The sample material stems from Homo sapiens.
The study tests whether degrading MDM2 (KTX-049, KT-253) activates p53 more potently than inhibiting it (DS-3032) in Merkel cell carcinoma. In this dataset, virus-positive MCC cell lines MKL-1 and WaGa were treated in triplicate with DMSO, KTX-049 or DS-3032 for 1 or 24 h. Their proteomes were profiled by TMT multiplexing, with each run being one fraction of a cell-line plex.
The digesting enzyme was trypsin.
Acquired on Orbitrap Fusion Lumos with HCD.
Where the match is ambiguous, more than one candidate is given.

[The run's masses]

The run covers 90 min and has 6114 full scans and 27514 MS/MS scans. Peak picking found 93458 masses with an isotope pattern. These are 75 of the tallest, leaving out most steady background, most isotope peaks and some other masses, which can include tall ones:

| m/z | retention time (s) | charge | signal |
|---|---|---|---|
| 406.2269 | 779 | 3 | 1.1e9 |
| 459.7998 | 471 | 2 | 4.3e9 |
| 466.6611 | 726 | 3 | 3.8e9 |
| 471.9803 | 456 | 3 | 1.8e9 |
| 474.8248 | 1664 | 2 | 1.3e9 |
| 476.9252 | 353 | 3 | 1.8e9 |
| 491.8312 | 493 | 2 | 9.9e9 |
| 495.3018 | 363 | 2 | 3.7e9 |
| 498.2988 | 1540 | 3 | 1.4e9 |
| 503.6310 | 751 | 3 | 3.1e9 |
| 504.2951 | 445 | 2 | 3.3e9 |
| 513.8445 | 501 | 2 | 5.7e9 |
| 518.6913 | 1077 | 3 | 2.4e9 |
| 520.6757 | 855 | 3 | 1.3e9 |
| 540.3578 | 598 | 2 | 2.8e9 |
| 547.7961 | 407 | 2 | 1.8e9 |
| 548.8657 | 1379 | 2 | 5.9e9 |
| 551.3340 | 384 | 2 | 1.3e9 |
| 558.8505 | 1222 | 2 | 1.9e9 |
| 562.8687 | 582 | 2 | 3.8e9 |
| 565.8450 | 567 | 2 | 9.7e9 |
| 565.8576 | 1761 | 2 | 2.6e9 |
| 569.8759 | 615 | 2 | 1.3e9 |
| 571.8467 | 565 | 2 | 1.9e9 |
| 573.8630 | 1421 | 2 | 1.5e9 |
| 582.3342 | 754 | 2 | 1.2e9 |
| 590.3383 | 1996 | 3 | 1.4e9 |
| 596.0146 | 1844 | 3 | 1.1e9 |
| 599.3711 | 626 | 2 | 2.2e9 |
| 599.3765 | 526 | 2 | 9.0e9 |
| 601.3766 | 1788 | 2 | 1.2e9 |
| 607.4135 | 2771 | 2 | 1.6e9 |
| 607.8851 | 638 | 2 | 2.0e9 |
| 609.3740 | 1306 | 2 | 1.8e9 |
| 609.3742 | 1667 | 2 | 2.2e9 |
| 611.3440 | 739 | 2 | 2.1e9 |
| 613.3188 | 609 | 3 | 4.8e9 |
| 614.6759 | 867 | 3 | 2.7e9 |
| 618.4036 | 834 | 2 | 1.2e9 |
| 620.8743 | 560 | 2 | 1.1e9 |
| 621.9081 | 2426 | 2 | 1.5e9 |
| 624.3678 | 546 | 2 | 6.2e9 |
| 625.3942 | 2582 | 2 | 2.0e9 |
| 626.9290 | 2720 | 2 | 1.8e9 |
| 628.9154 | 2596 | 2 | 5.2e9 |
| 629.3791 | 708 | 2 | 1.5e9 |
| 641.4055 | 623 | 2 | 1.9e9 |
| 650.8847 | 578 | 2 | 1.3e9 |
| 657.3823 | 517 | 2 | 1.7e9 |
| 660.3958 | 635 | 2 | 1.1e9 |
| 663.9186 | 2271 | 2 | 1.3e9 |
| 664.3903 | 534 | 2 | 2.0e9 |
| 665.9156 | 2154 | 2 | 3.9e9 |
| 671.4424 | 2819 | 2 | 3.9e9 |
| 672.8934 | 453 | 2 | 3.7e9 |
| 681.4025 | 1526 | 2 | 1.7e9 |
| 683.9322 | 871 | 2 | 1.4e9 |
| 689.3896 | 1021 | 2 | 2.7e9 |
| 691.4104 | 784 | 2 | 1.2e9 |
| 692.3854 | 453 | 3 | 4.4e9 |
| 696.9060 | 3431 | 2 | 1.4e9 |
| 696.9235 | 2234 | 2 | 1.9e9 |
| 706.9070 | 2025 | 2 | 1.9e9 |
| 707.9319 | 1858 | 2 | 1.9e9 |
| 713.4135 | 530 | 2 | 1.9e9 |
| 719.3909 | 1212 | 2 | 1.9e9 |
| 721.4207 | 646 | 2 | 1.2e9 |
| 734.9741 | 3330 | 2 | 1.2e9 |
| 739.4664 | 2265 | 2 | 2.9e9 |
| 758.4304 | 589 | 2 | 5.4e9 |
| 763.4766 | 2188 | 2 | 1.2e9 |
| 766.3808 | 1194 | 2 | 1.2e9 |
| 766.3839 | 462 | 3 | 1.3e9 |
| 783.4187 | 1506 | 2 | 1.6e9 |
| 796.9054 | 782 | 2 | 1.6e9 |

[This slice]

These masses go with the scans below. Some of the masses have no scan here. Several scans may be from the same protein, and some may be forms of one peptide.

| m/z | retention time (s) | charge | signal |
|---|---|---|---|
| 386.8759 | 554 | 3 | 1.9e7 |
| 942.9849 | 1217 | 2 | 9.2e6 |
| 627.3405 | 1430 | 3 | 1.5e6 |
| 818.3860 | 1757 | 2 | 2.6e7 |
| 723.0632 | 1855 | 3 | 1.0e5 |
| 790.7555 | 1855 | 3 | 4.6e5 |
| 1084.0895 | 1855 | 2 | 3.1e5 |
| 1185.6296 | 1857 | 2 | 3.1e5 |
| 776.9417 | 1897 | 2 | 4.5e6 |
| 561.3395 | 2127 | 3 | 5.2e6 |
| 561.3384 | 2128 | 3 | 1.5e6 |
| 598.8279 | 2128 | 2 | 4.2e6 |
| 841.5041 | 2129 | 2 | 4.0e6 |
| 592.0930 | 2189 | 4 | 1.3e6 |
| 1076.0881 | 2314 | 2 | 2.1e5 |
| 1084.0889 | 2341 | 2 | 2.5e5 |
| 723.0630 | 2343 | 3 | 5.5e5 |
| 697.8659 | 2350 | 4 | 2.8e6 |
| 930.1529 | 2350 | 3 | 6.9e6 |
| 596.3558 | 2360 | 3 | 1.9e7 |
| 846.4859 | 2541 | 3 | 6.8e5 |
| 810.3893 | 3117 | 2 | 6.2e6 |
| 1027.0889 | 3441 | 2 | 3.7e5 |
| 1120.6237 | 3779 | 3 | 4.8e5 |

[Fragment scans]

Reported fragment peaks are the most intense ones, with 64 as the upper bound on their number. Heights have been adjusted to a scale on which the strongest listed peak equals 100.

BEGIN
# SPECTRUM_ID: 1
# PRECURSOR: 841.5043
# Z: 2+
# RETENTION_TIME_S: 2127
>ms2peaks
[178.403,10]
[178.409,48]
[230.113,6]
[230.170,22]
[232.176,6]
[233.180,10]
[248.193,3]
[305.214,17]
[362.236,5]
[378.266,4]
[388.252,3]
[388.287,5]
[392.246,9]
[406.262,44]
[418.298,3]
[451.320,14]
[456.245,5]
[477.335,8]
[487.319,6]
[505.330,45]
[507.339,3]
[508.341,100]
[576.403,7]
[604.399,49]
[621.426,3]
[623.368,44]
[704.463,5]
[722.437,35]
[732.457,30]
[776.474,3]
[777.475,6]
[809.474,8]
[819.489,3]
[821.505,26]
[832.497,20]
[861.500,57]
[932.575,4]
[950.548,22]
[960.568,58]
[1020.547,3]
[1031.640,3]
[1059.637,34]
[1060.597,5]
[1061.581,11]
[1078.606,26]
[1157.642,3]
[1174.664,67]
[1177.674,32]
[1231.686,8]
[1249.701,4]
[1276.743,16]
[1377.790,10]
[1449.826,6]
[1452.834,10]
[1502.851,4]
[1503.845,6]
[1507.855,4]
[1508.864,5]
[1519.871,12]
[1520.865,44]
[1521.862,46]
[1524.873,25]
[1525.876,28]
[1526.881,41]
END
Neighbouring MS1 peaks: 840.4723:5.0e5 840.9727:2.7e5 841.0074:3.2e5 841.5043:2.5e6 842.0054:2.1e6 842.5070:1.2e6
Putative IDs: {"(tmtpro)-TVVQEVVDGK(tmtpro)": "99%"}
From: Keratin, type I cytoskeletal 20 (KRT20, P35900) (or a close relative)
Annotated peaks:
305.214 → intact tag
378.266 → a1
406.262 → b1
451.320 → y1
456.245 → int(VVQE)
477.335 → a2
487.319 → b2-H2O
505.330 → b2
508.341 → y2
576.403 → a3
604.399 → b3
623.368 → y3
704.463 → a4
722.437 → y4
732.457 → b4
821.505 → y5
832.497 → precursor-H2O++
861.500 → b5
932.575 → a6
950.548 → y6
960.568 → b6
1031.640 → a7
1059.637 → b7
1060.597 → y7-H2O
1061.581 → y7-NH3
1078.606 → y7
1157.642 → b8-NH3
1174.664 → b8
1177.674 → y8
1231.686 → b9
1276.743 → y9

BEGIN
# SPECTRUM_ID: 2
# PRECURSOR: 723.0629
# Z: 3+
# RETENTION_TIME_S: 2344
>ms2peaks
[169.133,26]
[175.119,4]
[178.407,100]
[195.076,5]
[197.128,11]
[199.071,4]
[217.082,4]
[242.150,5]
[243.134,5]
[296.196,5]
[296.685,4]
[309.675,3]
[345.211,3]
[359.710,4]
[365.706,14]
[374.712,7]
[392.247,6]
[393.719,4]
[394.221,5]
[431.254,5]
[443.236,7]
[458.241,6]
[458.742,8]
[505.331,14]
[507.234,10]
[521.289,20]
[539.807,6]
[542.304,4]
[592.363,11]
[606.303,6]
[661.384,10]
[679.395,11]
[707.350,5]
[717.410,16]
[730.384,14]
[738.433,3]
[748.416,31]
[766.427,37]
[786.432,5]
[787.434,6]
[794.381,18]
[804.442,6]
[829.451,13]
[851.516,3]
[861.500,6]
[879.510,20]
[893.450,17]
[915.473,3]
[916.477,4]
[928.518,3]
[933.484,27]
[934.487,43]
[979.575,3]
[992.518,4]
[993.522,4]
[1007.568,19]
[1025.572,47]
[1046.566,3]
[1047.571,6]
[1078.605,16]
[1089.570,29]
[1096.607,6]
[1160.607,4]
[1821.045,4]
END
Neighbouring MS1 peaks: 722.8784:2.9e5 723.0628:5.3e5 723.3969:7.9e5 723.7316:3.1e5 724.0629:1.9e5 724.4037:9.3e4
Putative IDs: {"(tmtpro)-SLSSSLQAPVVSTVGM(ox)QR": "99%"}
From: Keratin, type I cytoskeletal 20 (KRT20, P35900) (or a close relative)
Annotated peaks:
175.119 → y1
296.196 → int(PVV)
392.247 → b1
443.236 → y4-CH4SO
505.331 → b2
507.234 → y4
542.304 → y5-CH4SO
592.363 → b3
606.303 → y5
661.384 → b4-H2O
679.395 → b4
707.350 → y6
730.384 → y7-CH4SO
738.433 → a5
748.416 → b5-H2O
766.427 → b5
794.381 → y7
829.451 → y8-CH4SO
851.516 → a6
861.500 → b6-H2O
879.510 → b6
893.450 → y8
928.518 → y9-CH4SO
979.575 → a7
992.518 → y9
993.522 → y9 iso1
1007.568 → b7
1025.572 → y10-CH4SO
1078.605 → b8
1089.570 → y10
1096.607 → y11-CH4SO
1160.607 → y11

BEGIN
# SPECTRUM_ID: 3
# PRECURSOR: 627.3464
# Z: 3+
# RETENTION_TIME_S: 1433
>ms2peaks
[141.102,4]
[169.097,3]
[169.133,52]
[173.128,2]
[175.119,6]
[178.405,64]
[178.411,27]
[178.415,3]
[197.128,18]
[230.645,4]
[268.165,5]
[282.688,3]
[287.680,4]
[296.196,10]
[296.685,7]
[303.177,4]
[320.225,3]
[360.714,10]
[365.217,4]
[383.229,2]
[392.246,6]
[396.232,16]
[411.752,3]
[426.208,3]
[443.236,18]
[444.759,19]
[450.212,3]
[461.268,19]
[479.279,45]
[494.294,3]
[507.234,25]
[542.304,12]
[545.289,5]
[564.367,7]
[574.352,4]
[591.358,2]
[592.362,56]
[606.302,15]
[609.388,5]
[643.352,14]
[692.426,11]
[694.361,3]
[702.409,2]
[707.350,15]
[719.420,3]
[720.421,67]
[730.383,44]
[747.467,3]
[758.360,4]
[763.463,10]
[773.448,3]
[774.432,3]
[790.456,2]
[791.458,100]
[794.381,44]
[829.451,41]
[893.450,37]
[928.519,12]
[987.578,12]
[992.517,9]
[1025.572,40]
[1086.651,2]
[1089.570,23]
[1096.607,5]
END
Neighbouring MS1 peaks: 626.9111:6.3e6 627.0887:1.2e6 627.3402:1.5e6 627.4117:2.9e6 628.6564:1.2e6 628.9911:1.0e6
Against scan 2, the neutral mass is about 287.15 Da lighter. The peaks in common include scan 2's y1, y4, y5, y6, y7, y8, y9 and y10. Moved by the same mass: that scan's b5 to 479.279 (b2 here), b6 to 592.362 (b3 here), b7 to 720.421 (b4 here), b8 to 791.458 (b5 here).
Putative IDs: {"(tmtpro)-SSLQAPVVSTVGM(ox)QR": "99%"}
From: Keratin, type I cytoskeletal 20 (KRT20, P35900) (or a close relative)
Annotated peaks:
141.102 → int(AP-CO)
169.097 → int(AP)
169.133 → int(PV-CO)
175.119 → y1
197.128 → int(PV)
268.165 → int(APV)
296.196 → int(PVV)
303.177 → y2
383.229 → int(PVVS)
392.246 → b1
443.236 → y4-CH4SO
450.212 → y3
461.268 → b2-H2O
479.279 → b2
507.234 → y4
542.304 → y5-CH4SO
545.289 → y10++
564.367 → a3
574.352 → b3-H2O
592.362 → b3
606.302 → y5
643.352 → y6-CH4SO
692.426 → a4
702.409 → b4-H2O
707.350 → y6
720.421 → b4
730.383 → y7-CH4SO
763.463 → a5
773.448 → b5-H2O
774.432 → b5-NH3
791.458 → b5
794.381 → y7
829.451 → y8-CH4SO
893.450 → y8
928.519 → y9-CH4SO
987.578 → b7
992.517 → y9
1025.572 → y10-CH4SO
1086.651 → b8
1089.570 → y10
1096.607 → y11-CH4SO

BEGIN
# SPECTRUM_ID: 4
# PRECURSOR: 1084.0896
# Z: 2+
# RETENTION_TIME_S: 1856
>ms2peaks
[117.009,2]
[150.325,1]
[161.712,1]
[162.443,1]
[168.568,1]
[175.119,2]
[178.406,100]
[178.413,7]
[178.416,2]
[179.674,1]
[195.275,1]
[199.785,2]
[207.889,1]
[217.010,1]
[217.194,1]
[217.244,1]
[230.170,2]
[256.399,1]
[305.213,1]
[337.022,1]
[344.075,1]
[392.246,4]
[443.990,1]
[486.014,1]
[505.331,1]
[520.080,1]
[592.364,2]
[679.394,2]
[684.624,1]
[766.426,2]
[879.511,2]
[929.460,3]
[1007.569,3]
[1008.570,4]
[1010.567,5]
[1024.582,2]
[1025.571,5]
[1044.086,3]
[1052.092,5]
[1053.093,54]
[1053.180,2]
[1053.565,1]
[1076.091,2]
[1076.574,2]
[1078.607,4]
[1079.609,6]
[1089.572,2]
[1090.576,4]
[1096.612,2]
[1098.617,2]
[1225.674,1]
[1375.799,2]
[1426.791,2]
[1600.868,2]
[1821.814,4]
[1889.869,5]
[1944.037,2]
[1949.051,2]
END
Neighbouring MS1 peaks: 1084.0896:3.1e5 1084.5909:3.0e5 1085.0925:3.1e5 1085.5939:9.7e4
Same neutral mass as scan 2, in a different charge state, but 8 min earlier. Recurring here: scan 2's b3, b4, b5, b6, b7, b8, y1 and y10.
Putative IDs: {"(tmtpro)-SLSSSLQAPVVSTVGM(ox)QR": "90%"}
From: Keratin, type I cytoskeletal 20 (KRT20, P35900) (or a close relative)
Annotated peaks:
175.119 → y1
305.213 → intact tag
392.246 → b1
505.331 → b2
592.364 → b3
679.394 → b4
766.426 → b5
879.511 → b6
1007.569 → b7
1008.570 → b7 iso1
1025.571 → y10-CH4SO
1052.092 → precursor-CH4SO++
1078.607 → b8
1079.609 → b8 iso1
1089.572 → y10
1096.612 → y11-CH4SO

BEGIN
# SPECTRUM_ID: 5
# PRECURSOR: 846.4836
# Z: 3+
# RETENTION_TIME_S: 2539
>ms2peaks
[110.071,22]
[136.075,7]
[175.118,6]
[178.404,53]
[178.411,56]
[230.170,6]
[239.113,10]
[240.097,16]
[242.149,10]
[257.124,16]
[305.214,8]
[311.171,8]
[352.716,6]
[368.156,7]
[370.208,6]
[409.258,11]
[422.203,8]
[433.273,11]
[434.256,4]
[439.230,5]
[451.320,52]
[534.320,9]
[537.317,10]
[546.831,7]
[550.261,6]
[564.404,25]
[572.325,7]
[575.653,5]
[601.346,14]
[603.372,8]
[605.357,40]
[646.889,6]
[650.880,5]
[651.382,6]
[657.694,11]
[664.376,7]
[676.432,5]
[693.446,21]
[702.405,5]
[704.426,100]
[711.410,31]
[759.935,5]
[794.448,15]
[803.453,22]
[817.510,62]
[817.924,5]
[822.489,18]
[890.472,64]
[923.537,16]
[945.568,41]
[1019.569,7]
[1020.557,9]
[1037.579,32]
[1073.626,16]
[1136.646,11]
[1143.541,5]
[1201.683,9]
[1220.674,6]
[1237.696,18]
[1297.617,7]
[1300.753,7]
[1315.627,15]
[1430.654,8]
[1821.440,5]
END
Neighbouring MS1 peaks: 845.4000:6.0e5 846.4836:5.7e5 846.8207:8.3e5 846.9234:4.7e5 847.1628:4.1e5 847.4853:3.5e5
Putative IDs: {"(tmtpro)-QTAVLQQQVTVNTEELK(tmtpro)": "99%"}
From: Keratin, type I cytoskeletal 20 (KRT20, P35900) (or a close relative)
Annotated peaks:
242.149 → int(LQ)
257.124 → int(QQ)
305.214 → intact tag
370.208 → int(LQQ)
433.273 → b1
451.320 → y1
534.320 → b2
564.404 → y2
605.357 → b3
676.432 → a4
693.446 → y3
704.426 → b4
817.510 → b5
822.489 → y4
923.537 → y5
945.568 → b6
1019.569 → y6-H2O
1020.557 → y6-NH3
1037.579 → y6
1073.626 → b7
1136.646 → y7
1201.683 → b8
1220.674 → y8-NH3
1237.696 → y8
1300.753 → b9

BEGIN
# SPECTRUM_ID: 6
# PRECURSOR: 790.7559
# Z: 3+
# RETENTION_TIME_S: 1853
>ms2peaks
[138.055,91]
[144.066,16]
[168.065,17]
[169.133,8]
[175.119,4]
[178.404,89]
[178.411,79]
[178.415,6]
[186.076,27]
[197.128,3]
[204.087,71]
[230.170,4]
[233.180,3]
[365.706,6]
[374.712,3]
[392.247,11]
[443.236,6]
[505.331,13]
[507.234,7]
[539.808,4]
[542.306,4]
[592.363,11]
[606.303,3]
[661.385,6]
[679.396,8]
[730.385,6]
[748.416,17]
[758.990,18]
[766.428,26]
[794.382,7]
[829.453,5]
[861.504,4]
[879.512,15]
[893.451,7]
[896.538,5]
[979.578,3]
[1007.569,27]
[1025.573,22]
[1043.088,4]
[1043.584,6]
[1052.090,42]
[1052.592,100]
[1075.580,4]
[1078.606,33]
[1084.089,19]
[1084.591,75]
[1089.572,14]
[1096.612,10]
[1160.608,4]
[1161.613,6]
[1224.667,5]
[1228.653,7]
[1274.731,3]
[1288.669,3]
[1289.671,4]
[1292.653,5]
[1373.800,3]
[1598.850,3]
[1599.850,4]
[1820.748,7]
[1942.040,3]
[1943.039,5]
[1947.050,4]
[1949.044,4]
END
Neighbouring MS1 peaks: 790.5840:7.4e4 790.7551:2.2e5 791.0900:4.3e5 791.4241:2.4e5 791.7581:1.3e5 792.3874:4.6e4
Putative IDs: {"(tmtpro)-SLSSSLQAPVVSTVGM(ox)QR with O-linked sugar of composition HexNAc1 (+203.079 Da); the site is not settled": "90%"}
From: Keratin, type I cytoskeletal 20 (KRT20, P35900) (or a close relative)
Annotated peaks:
138.055 → HexNAc fragment oxonium
144.066 → HexNAc fragment oxonium
168.065 → HexNAc-2H2O oxonium
169.133 → int(PV-CO)
175.119 → y1
186.076 → HexNAc-H2O oxonium
197.128 → int(PV)
204.087 → HexNAc oxonium
392.247 → b1
443.236 → y4-CH4SO
505.331 → b2
507.234 → y4
542.306 → y5-CH4SO
592.363 → b3
606.303 → y5
661.385 → b4-H2O
679.396 → b4
730.385 → y7-CH4SO
748.416 → b5-H2O
766.428 → b5
794.382 → y7
829.453 → y8-CH4SO
861.504 → b6-H2O
879.512 → b6
893.451 → y8
979.578 → a7
1007.569 → b7
1025.573 → y10-CH4SO
1078.606 → b8
1084.089 → Y0++
1089.572 → y10
1096.612 → y11-CH4SO
1160.608 → y11
1161.613 → y11 iso1
1224.667 → y12-CH4SO
1274.731 → b10
1288.669 → y12
1289.671 → y12 iso1
1373.800 → b11
1598.850 → y16-CH4SO
1599.850 → y16-CH4SO iso1

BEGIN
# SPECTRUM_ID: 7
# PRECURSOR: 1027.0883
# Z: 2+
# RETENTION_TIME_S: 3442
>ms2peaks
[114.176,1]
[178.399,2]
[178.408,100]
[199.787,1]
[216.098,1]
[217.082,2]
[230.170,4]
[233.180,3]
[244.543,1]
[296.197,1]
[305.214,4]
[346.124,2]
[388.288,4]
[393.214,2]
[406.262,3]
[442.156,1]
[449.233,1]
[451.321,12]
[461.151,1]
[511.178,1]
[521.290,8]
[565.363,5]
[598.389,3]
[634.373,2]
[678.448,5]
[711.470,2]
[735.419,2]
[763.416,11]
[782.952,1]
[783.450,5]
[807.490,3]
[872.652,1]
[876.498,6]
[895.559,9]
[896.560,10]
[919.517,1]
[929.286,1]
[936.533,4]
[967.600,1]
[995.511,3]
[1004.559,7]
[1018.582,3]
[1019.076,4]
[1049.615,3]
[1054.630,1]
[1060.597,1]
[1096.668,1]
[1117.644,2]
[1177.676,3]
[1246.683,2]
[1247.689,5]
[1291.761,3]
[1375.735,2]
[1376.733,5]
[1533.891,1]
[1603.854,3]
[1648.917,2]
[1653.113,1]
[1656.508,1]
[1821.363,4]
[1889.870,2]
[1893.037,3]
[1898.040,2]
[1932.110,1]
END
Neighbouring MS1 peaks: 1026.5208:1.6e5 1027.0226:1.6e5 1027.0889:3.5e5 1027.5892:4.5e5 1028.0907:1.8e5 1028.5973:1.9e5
Putative IDs: {"(tmtpro)-TDLEIQIEELNK(tmtpro)": "99%"}
From: Keratin, type I cytoskeletal 20 (KRT20, P35900) (or a close relative)
Annotated peaks:
305.214 → intact tag
406.262 → b1
451.321 → y1
521.290 → b2
565.363 → y2
634.373 → b3
678.448 → y3
735.419 → a4
763.416 → b4
807.490 → y4
876.498 → b5
936.533 → y5
1004.559 → b6
1018.582 → precursor-NH3++
1019.076 → precursor-NH3++ iso1
1049.615 → y6
1117.644 → b7
1177.676 → y7
1246.683 → b8
1375.735 → b9

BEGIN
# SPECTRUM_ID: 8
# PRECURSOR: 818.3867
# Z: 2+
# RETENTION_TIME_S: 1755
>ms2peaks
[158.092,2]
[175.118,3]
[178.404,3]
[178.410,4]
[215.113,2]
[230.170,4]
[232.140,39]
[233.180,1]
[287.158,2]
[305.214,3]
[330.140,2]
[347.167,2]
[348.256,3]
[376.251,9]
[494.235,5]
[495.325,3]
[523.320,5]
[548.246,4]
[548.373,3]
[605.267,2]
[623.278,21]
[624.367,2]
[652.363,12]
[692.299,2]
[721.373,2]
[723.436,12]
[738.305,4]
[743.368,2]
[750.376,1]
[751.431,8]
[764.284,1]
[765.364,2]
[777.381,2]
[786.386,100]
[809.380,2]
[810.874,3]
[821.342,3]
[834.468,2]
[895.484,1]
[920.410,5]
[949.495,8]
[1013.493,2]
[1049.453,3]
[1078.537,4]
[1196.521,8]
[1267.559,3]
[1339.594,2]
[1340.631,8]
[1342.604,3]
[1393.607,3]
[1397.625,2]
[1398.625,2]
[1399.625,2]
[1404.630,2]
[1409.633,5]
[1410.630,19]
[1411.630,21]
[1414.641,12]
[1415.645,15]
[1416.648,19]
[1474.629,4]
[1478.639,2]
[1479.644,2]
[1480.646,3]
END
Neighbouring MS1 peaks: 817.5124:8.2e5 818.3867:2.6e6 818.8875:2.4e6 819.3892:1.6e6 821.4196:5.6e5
Putative IDs: {"(tmtpro)-AFEVM(ox)DEFDGR": "99%"}
From: Tight junction protein 2 (TJP2, Q9UDY2)
Annotated peaks:
158.092 → y1-NH3
175.118 → y1
215.113 → y2-NH3
232.140 → y2
305.214 → intact tag
330.140 → y3-NH3
347.167 → y3
348.256 → a1
376.251 → b1
494.235 → y4
495.325 → a2
523.320 → b2
605.267 → y5-H2O
623.278 → y5
624.367 → a3
652.363 → b3
723.436 → a4
738.305 → y6
751.431 → b4
786.386 → precursor-CH4SO++
809.380 → precursor-H2O++
821.342 → y7-CH4SO
834.468 → b5-CH4SO
920.410 → y8-CH4SO
949.495 → b6-CH4SO
1013.493 → b6
1049.453 → y9-CH4SO
1078.537 → b7-CH4SO
1196.521 → y10-CH4SO
1340.631 → b9-CH4SO
1404.630 → b9

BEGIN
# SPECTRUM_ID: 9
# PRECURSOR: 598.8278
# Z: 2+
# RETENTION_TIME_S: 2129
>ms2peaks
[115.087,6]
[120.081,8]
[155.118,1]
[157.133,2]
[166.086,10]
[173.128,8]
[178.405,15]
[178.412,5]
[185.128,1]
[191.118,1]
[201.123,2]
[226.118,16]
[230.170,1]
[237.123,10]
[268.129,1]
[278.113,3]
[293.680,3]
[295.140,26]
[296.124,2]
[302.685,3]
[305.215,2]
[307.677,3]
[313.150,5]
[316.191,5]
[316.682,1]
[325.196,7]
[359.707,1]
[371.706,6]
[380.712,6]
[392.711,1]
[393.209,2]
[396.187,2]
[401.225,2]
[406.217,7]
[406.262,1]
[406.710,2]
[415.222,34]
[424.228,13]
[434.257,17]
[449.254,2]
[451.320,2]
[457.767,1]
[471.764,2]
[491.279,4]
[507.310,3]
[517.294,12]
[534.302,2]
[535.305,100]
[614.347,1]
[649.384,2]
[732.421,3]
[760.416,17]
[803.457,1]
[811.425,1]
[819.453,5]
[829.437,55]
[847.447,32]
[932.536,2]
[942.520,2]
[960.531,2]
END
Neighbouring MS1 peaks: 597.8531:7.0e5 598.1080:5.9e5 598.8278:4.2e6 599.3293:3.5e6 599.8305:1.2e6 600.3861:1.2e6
Putative IDs: {"(tmtpro)-ETPQSLAF": "99%"}
From: Tight junction protein 2 (TJP2, Q9UDY2)
Annotated peaks:
120.081 → F immonium
157.133 → int(LA-CO)
166.086 → y1
173.128 → int(SL-CO)
185.128 → int(LA)
201.123 → int(SL)
226.118 → int(PQ)
237.123 → y2
295.140 → int(PQS-H2O)
305.215 → intact tag
313.150 → int(PQS)
406.262 → a1
434.257 → b1
507.310 → a2
517.294 → b2-H2O
535.305 → b2
614.347 → b3-H2O
732.421 → a4
760.416 → b4
819.453 → a5
829.437 → b5-H2O
847.447 → b5
932.536 → a6
942.520 → b6-H2O
960.531 → b6

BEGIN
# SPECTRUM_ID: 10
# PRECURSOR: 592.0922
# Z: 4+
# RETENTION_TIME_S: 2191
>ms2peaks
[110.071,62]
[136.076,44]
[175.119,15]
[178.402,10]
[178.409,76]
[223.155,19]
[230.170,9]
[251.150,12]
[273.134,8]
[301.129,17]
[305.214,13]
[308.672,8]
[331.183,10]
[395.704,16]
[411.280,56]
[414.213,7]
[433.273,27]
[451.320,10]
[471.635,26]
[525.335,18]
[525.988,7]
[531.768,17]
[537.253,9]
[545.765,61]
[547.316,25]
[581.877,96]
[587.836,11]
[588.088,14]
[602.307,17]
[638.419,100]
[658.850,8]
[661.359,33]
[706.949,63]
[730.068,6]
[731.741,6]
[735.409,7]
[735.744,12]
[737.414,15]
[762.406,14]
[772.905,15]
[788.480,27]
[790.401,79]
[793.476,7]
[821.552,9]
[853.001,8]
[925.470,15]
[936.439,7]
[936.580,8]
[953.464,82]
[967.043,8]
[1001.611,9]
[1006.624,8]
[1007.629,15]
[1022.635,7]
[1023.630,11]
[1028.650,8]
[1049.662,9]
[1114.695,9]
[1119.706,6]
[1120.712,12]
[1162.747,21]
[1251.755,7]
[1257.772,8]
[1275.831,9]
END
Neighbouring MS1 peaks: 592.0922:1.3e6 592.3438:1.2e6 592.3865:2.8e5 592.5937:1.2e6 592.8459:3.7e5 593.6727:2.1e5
Putative IDs: {"(tmtpro)-QNNEYHILLDIK(tmtpro)TR": "99%"}
From: Keratin, type I cytoskeletal 20 (KRT20, P35900) (or a close relative)
Annotated peaks:
110.071 → H immonium
136.076 → Y immonium
175.119 → y1
223.155 → int(HI-CO)
251.150 → int(HI)
273.134 → int(YH-CO)
301.129 → int(YH)
305.214 → intact tag
411.280 → y4++
414.213 → int(YHI)
433.273 → b1
471.635 → y9+++
525.335 → y6++
525.988 → y10+++
537.253 → b6-NH3++
545.765 → b6++
547.316 → b2
581.877 → y7++
587.836 → precursor-NH3++++
588.088 → precursor-NH3++++ iso1
602.307 → b7++
638.419 → y8++
658.850 → b8++
661.359 → b3
706.949 → y9++
762.406 → a4
772.905 → b10++
788.480 → y10++
790.401 → b4
821.552 → y4
853.001 → y11++
925.470 → a5
936.439 → b5-NH3
936.580 → y5
953.464 → b5
967.043 → y13++
1049.662 → y6
1162.747 → y7
1275.831 → y8

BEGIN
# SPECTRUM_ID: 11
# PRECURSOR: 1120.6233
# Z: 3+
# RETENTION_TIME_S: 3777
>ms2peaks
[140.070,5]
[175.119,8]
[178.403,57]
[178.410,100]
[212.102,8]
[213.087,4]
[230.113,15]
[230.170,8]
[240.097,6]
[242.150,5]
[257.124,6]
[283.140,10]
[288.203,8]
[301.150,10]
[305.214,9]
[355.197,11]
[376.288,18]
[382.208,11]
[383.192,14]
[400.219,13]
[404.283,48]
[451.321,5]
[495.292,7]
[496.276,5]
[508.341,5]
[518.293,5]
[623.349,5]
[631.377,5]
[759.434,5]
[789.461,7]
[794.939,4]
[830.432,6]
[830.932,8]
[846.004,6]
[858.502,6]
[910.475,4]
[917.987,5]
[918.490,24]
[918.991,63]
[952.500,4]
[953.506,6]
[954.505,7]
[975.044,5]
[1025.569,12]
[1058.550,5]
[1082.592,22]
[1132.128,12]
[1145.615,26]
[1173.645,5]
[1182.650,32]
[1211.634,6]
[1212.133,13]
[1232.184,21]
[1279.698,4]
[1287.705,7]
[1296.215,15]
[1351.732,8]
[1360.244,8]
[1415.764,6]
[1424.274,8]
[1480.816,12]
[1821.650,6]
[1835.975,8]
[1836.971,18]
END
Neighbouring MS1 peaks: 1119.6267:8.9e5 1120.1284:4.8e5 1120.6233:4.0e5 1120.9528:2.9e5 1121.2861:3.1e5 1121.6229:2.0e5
Putative IDs: {"QTAVLQQQVTVNTEELK(tmtpro)GTEVQLTELR": "90%"}
From: Keratin, type I cytoskeletal 20 (KRT20, P35900) (or a close relative)
Annotated peaks:
175.119 → y1
212.102 → b2-H2O
213.087 → b2-NH3
230.113 → b2
242.150 → int(LQ)
257.124 → int(QQ)
283.140 → b3-H2O
288.203 → y2
301.150 → b3
305.214 → intact tag
382.208 → b4-H2O
383.192 → b4-NH3
400.219 → b4
495.292 → b5-H2O
496.276 → b5-NH3
518.293 → y4
623.349 → b6-H2O
631.377 → y5
759.434 → y6
789.461 → y11++
846.004 → y12++
858.502 → y7
975.044 → y14++
1025.569 → y15++
1082.592 → y16++
1132.128 → y17++
1145.615 → y10
1173.645 → y18-H2O++
1182.650 → y18++
1232.184 → y19++
1287.705 → y20-NH3++
1296.215 → y20++
1351.732 → y21-NH3++
1360.244 → y21++
1415.764 → y22-NH3++
1424.274 → y22++
1480.816 → y23++

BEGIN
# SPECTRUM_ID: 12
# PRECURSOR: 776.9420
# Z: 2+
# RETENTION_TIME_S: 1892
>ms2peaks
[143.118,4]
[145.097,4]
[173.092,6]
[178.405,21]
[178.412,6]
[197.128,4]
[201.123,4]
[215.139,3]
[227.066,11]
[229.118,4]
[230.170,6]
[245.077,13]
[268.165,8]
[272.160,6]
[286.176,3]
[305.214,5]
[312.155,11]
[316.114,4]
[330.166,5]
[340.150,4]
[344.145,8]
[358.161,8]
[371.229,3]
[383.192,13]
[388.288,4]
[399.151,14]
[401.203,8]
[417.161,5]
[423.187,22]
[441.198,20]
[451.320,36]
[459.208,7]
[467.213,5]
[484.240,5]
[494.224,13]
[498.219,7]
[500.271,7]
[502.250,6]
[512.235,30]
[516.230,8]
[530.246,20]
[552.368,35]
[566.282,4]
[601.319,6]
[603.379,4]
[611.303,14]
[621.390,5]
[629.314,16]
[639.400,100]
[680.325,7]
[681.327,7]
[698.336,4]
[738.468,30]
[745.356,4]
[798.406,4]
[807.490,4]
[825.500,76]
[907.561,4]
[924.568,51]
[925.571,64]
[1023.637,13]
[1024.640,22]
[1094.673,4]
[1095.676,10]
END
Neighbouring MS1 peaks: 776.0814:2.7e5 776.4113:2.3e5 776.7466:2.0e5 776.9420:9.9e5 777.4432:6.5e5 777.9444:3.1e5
Putative IDs: {"EDLTAVVSVSTK(tmtpro)": "99%"}
From: Tight junction protein 2 (TJP2, Q9UDY2)
Annotated peaks:
145.097 → int(TA-CO)
173.092 → int(TA)
197.128 → int(LT-H2O)
201.123 → int(DL-CO)
215.139 → int(LT)
227.066 → b2-H2O
229.118 → int(DL)
245.077 → b2
268.165 → int(LTA-H2O)
272.160 → int(TAV)
286.176 → int(LTA)
305.214 → intact tag
330.166 → a3
340.150 → b3-H2O
358.161 → b3
371.229 → int(TAVV)
401.203 → int(DLTA)
441.198 → b4-H2O
451.320 → y1
459.208 → b4
502.250 → a5
512.235 → b5-H2O
530.246 → b5
552.368 → y2
601.319 → a6
611.303 → b6-H2O
621.390 → y3-H2O
629.314 → b6
639.400 → y3
738.468 → y4
807.490 → y5-H2O
825.500 → y5
924.568 → y6
1023.637 → y7
1094.673 → y8

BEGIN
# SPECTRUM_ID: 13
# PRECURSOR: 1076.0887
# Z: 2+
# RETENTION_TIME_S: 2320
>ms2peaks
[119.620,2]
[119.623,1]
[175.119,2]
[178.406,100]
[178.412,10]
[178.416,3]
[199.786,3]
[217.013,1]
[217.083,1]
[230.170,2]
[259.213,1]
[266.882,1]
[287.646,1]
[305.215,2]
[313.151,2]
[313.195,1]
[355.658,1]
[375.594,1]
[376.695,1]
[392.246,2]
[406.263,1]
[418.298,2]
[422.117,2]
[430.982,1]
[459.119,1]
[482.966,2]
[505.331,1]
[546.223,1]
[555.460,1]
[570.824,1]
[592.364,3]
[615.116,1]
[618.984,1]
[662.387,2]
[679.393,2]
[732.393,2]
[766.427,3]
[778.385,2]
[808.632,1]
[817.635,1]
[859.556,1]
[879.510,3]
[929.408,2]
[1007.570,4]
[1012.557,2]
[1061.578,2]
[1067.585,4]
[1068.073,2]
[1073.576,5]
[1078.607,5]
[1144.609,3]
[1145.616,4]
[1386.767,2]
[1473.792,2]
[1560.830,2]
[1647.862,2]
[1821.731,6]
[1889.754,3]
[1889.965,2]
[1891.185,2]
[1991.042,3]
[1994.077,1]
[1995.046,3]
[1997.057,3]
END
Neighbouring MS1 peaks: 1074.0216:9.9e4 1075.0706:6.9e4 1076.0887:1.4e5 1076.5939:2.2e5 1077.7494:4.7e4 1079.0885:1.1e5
Relative to scan 4, the neutral mass is about 16.00 Da lighter. Recurring here: scan 4's b2, b3, b4, b5, b6, b7, b8 and y1. Shifted by that mass: that scan's y10 to 1073.576.
Putative IDs: {"(tmtpro)-SLSSSLQAPVVSTVGMQR": "99%"}
From: Keratin, type I cytoskeletal 20 (KRT20, P35900) (or a close relative)
Annotated peaks:
175.119 → y1
305.215 → intact tag
392.246 → b1
505.331 → b2
592.364 → b3
679.393 → b4
766.427 → b5
778.385 → y7
879.510 → b6
1007.570 → b7
1061.578 → b8-NH3
1067.585 → precursor-NH3++
1073.576 → y10
1078.607 → b8
1144.609 → y11
1145.616 → y11 iso1

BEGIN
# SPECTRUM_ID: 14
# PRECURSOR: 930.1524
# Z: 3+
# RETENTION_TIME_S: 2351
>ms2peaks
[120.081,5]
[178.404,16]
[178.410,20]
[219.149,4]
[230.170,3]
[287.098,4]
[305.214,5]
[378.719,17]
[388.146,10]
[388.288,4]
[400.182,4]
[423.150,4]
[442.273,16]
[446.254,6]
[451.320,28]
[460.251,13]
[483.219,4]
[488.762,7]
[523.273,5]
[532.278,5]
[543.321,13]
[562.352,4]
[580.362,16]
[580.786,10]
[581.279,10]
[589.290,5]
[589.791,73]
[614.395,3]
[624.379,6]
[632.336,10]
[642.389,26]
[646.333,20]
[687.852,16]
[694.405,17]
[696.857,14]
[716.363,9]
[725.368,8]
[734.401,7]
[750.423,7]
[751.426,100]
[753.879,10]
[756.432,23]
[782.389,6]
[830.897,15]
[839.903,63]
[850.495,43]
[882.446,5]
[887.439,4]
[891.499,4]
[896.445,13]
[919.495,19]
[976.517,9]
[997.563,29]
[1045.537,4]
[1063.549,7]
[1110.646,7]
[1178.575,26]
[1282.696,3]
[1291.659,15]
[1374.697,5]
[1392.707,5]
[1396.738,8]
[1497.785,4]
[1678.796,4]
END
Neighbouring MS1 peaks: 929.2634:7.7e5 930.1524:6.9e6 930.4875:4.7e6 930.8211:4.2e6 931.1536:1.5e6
Putative IDs: {"(tmtpro)-HTVNYGSDLTGGGDLFVGNEK(tmtpro)": "99%"}
From: Keratin, type I cytoskeletal 20 (KRT20, P35900) (or a close relative)
Annotated peaks:
120.081 → F immonium
287.098 → int(GGGD)
305.214 → intact tag
378.719 → b4++
400.182 → int(VGNE)
423.150 → int(YGSD)
442.273 → b1
451.320 → y1
460.251 → b5++
488.762 → b6++
523.273 → b7-H2O++
532.278 → b7++
543.321 → b2
562.352 → y2-H2O
580.362 → y2
580.786 → b8-H2O++
581.279 → b8-NH3++
589.791 → b8++
614.395 → a3
624.379 → b3-H2O
642.389 → b3
646.333 → b9++
687.852 → b10-H2O++
694.405 → y3
696.857 → b10++
716.363 → b11-H2O++
725.368 → b11++
734.401 → y4-NH3
751.426 → y4
753.879 → b12++
756.432 → b4
782.389 → b13++
830.897 → b14-H2O++
839.903 → b14++
850.495 → y5
887.439 → b15-H2O++
891.499 → a5
896.445 → b15++
919.495 → b5
976.517 → b6
997.563 → y6
1045.537 → b7-H2O
1063.549 → b7
1110.646 → y7
1178.575 → b8
1282.696 → y9
1291.659 → b9
1374.697 → b10-H2O
1392.707 → b10
1396.738 → y11
1497.785 → y12
1678.796 → b14

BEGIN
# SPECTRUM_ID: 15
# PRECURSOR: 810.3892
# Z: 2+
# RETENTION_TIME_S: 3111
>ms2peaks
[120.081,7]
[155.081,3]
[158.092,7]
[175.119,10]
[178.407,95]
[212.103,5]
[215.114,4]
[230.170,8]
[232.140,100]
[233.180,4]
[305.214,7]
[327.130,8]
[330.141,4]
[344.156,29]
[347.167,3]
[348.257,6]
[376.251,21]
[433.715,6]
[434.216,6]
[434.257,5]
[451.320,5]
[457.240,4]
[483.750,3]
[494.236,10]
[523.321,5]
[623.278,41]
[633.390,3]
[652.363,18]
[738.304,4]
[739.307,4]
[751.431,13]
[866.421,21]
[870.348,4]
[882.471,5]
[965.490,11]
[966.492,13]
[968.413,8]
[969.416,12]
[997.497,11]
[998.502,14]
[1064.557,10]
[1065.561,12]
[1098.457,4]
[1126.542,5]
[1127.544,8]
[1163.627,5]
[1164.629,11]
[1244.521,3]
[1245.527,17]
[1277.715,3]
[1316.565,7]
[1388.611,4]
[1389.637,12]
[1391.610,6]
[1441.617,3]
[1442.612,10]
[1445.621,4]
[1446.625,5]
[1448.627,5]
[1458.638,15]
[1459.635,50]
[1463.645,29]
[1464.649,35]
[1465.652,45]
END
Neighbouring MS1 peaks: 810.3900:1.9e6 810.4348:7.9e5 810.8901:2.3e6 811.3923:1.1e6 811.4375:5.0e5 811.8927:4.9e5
Against scan 8, this peptide measures about 16.00 Da lighter. Shared peaks include scan 8's b3, b4, y1, y2, y3, y4, y5 and y6. Shifted by that mass: scan 8's b6 to 997.497.
Putative IDs: {"(tmtpro)-AFEVMDEFDGR": "99%"}
From: Tight junction protein 2 (TJP2, Q9UDY2)
Annotated peaks:
120.081 → F immonium
158.092 → y1-NH3
175.119 → y1
215.114 → y2-NH3
232.140 → y2
305.214 → intact tag
330.141 → y3-NH3
347.167 → y3
348.257 → a1
376.251 → b1
494.236 → y4
523.321 → b2
623.278 → y5
652.363 → b3
738.304 → y6
751.431 → b4
882.471 → b5
968.413 → y8
997.497 → b6
1126.542 → b7
1244.521 → y10

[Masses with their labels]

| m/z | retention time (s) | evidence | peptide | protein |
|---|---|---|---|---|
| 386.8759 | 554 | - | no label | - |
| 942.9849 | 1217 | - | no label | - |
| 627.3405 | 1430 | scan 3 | (tmtpro)-SSLQAPVVSTVGM(ox)QR | KRT20 (or a close relative) |
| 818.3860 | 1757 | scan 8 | (tmtpro)-AFEVM(ox)DEFDGR | TJP2 |
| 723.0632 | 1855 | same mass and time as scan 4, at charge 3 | (tmtpro)-SLSSSLQAPVVSTVGM(ox)QR | KRT20 (or a close relative) |
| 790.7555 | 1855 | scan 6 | (tmtpro)-SLSSSLQAPVVSTVGM(ox)QR, carrying O-linked sugar of composition HexNAc1 (+203.079 Da) at an undetermined site | KRT20 (or a close relative) |
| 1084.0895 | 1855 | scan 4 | (tmtpro)-SLSSSLQAPVVSTVGM(ox)QR | KRT20 (or a close relative) |
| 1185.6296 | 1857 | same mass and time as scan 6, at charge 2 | (tmtpro)-SLSSSLQAPVVSTVGM(ox)QR + O-linked sugar of composition HexNAc1 (+203.079 Da) (site open) | KRT20 (or a close relative) |
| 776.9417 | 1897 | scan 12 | EDLTAVVSVSTK(tmtpro) | TJP2 |
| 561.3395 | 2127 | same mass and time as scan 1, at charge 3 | (tmtpro)-TVVQEVVDGK(tmtpro) | KRT20 (or a close relative) |
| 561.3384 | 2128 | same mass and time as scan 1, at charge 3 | (tmtpro)-TVVQEVVDGK(tmtpro) | KRT20 (or a close relative) |
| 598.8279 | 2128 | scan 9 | (tmtpro)-ETPQSLAF | TJP2 |
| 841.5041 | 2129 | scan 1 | (tmtpro)-TVVQEVVDGK(tmtpro) | KRT20 (or a close relative) |
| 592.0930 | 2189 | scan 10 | (tmtpro)-QNNEYHILLDIK(tmtpro)TR | KRT20 (or a close relative) |
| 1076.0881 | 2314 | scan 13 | (tmtpro)-SLSSSLQAPVVSTVGMQR | KRT20 (or a close relative) |
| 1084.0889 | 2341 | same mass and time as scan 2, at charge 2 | (tmtpro)-SLSSSLQAPVVSTVGM(ox)QR | KRT20 (or a close relative) |
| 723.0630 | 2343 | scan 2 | (tmtpro)-SLSSSLQAPVVSTVGM(ox)QR | KRT20 (or a close relative) |
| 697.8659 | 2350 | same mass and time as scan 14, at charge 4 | (tmtpro)-HTVNYGSDLTGGGDLFVGNEK(tmtpro) | KRT20 (or a close relative) |
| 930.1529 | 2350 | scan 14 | (tmtpro)-HTVNYGSDLTGGGDLFVGNEK(tmtpro) | KRT20 (or a close relative) |
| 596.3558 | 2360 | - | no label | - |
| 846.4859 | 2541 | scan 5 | (tmtpro)-QTAVLQQQVTVNTEELK(tmtpro) | KRT20 (or a close relative) |
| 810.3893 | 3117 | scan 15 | (tmtpro)-AFEVMDEFDGR | TJP2 |
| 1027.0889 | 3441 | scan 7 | (tmtpro)-TDLEIQIEELNK(tmtpro) | KRT20 (or a close relative) |
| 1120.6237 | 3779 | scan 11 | QTAVLQQQVTVNTEELK(tmtpro)GTEVQLTELR | KRT20 (or a close relative) |

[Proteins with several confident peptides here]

- Scans 1, 2, 3, 4, 5, 6, 7, 10, 11, 13 and 14: 8 peptides of Keratin, type I cytoskeletal 20 (KRT20, P35900). These scans cover residues 11-28, 51-71, 188-199, 264-290, 349-362 and 402-411 of its 424 residues.
- Scans 8, 9, 12 and 15: 3 peptides of Tight junction protein 2 (TJP2, Q9UDY2). These scans cover residues 139-149, 618-625 and 704-715 of its 1190 residues.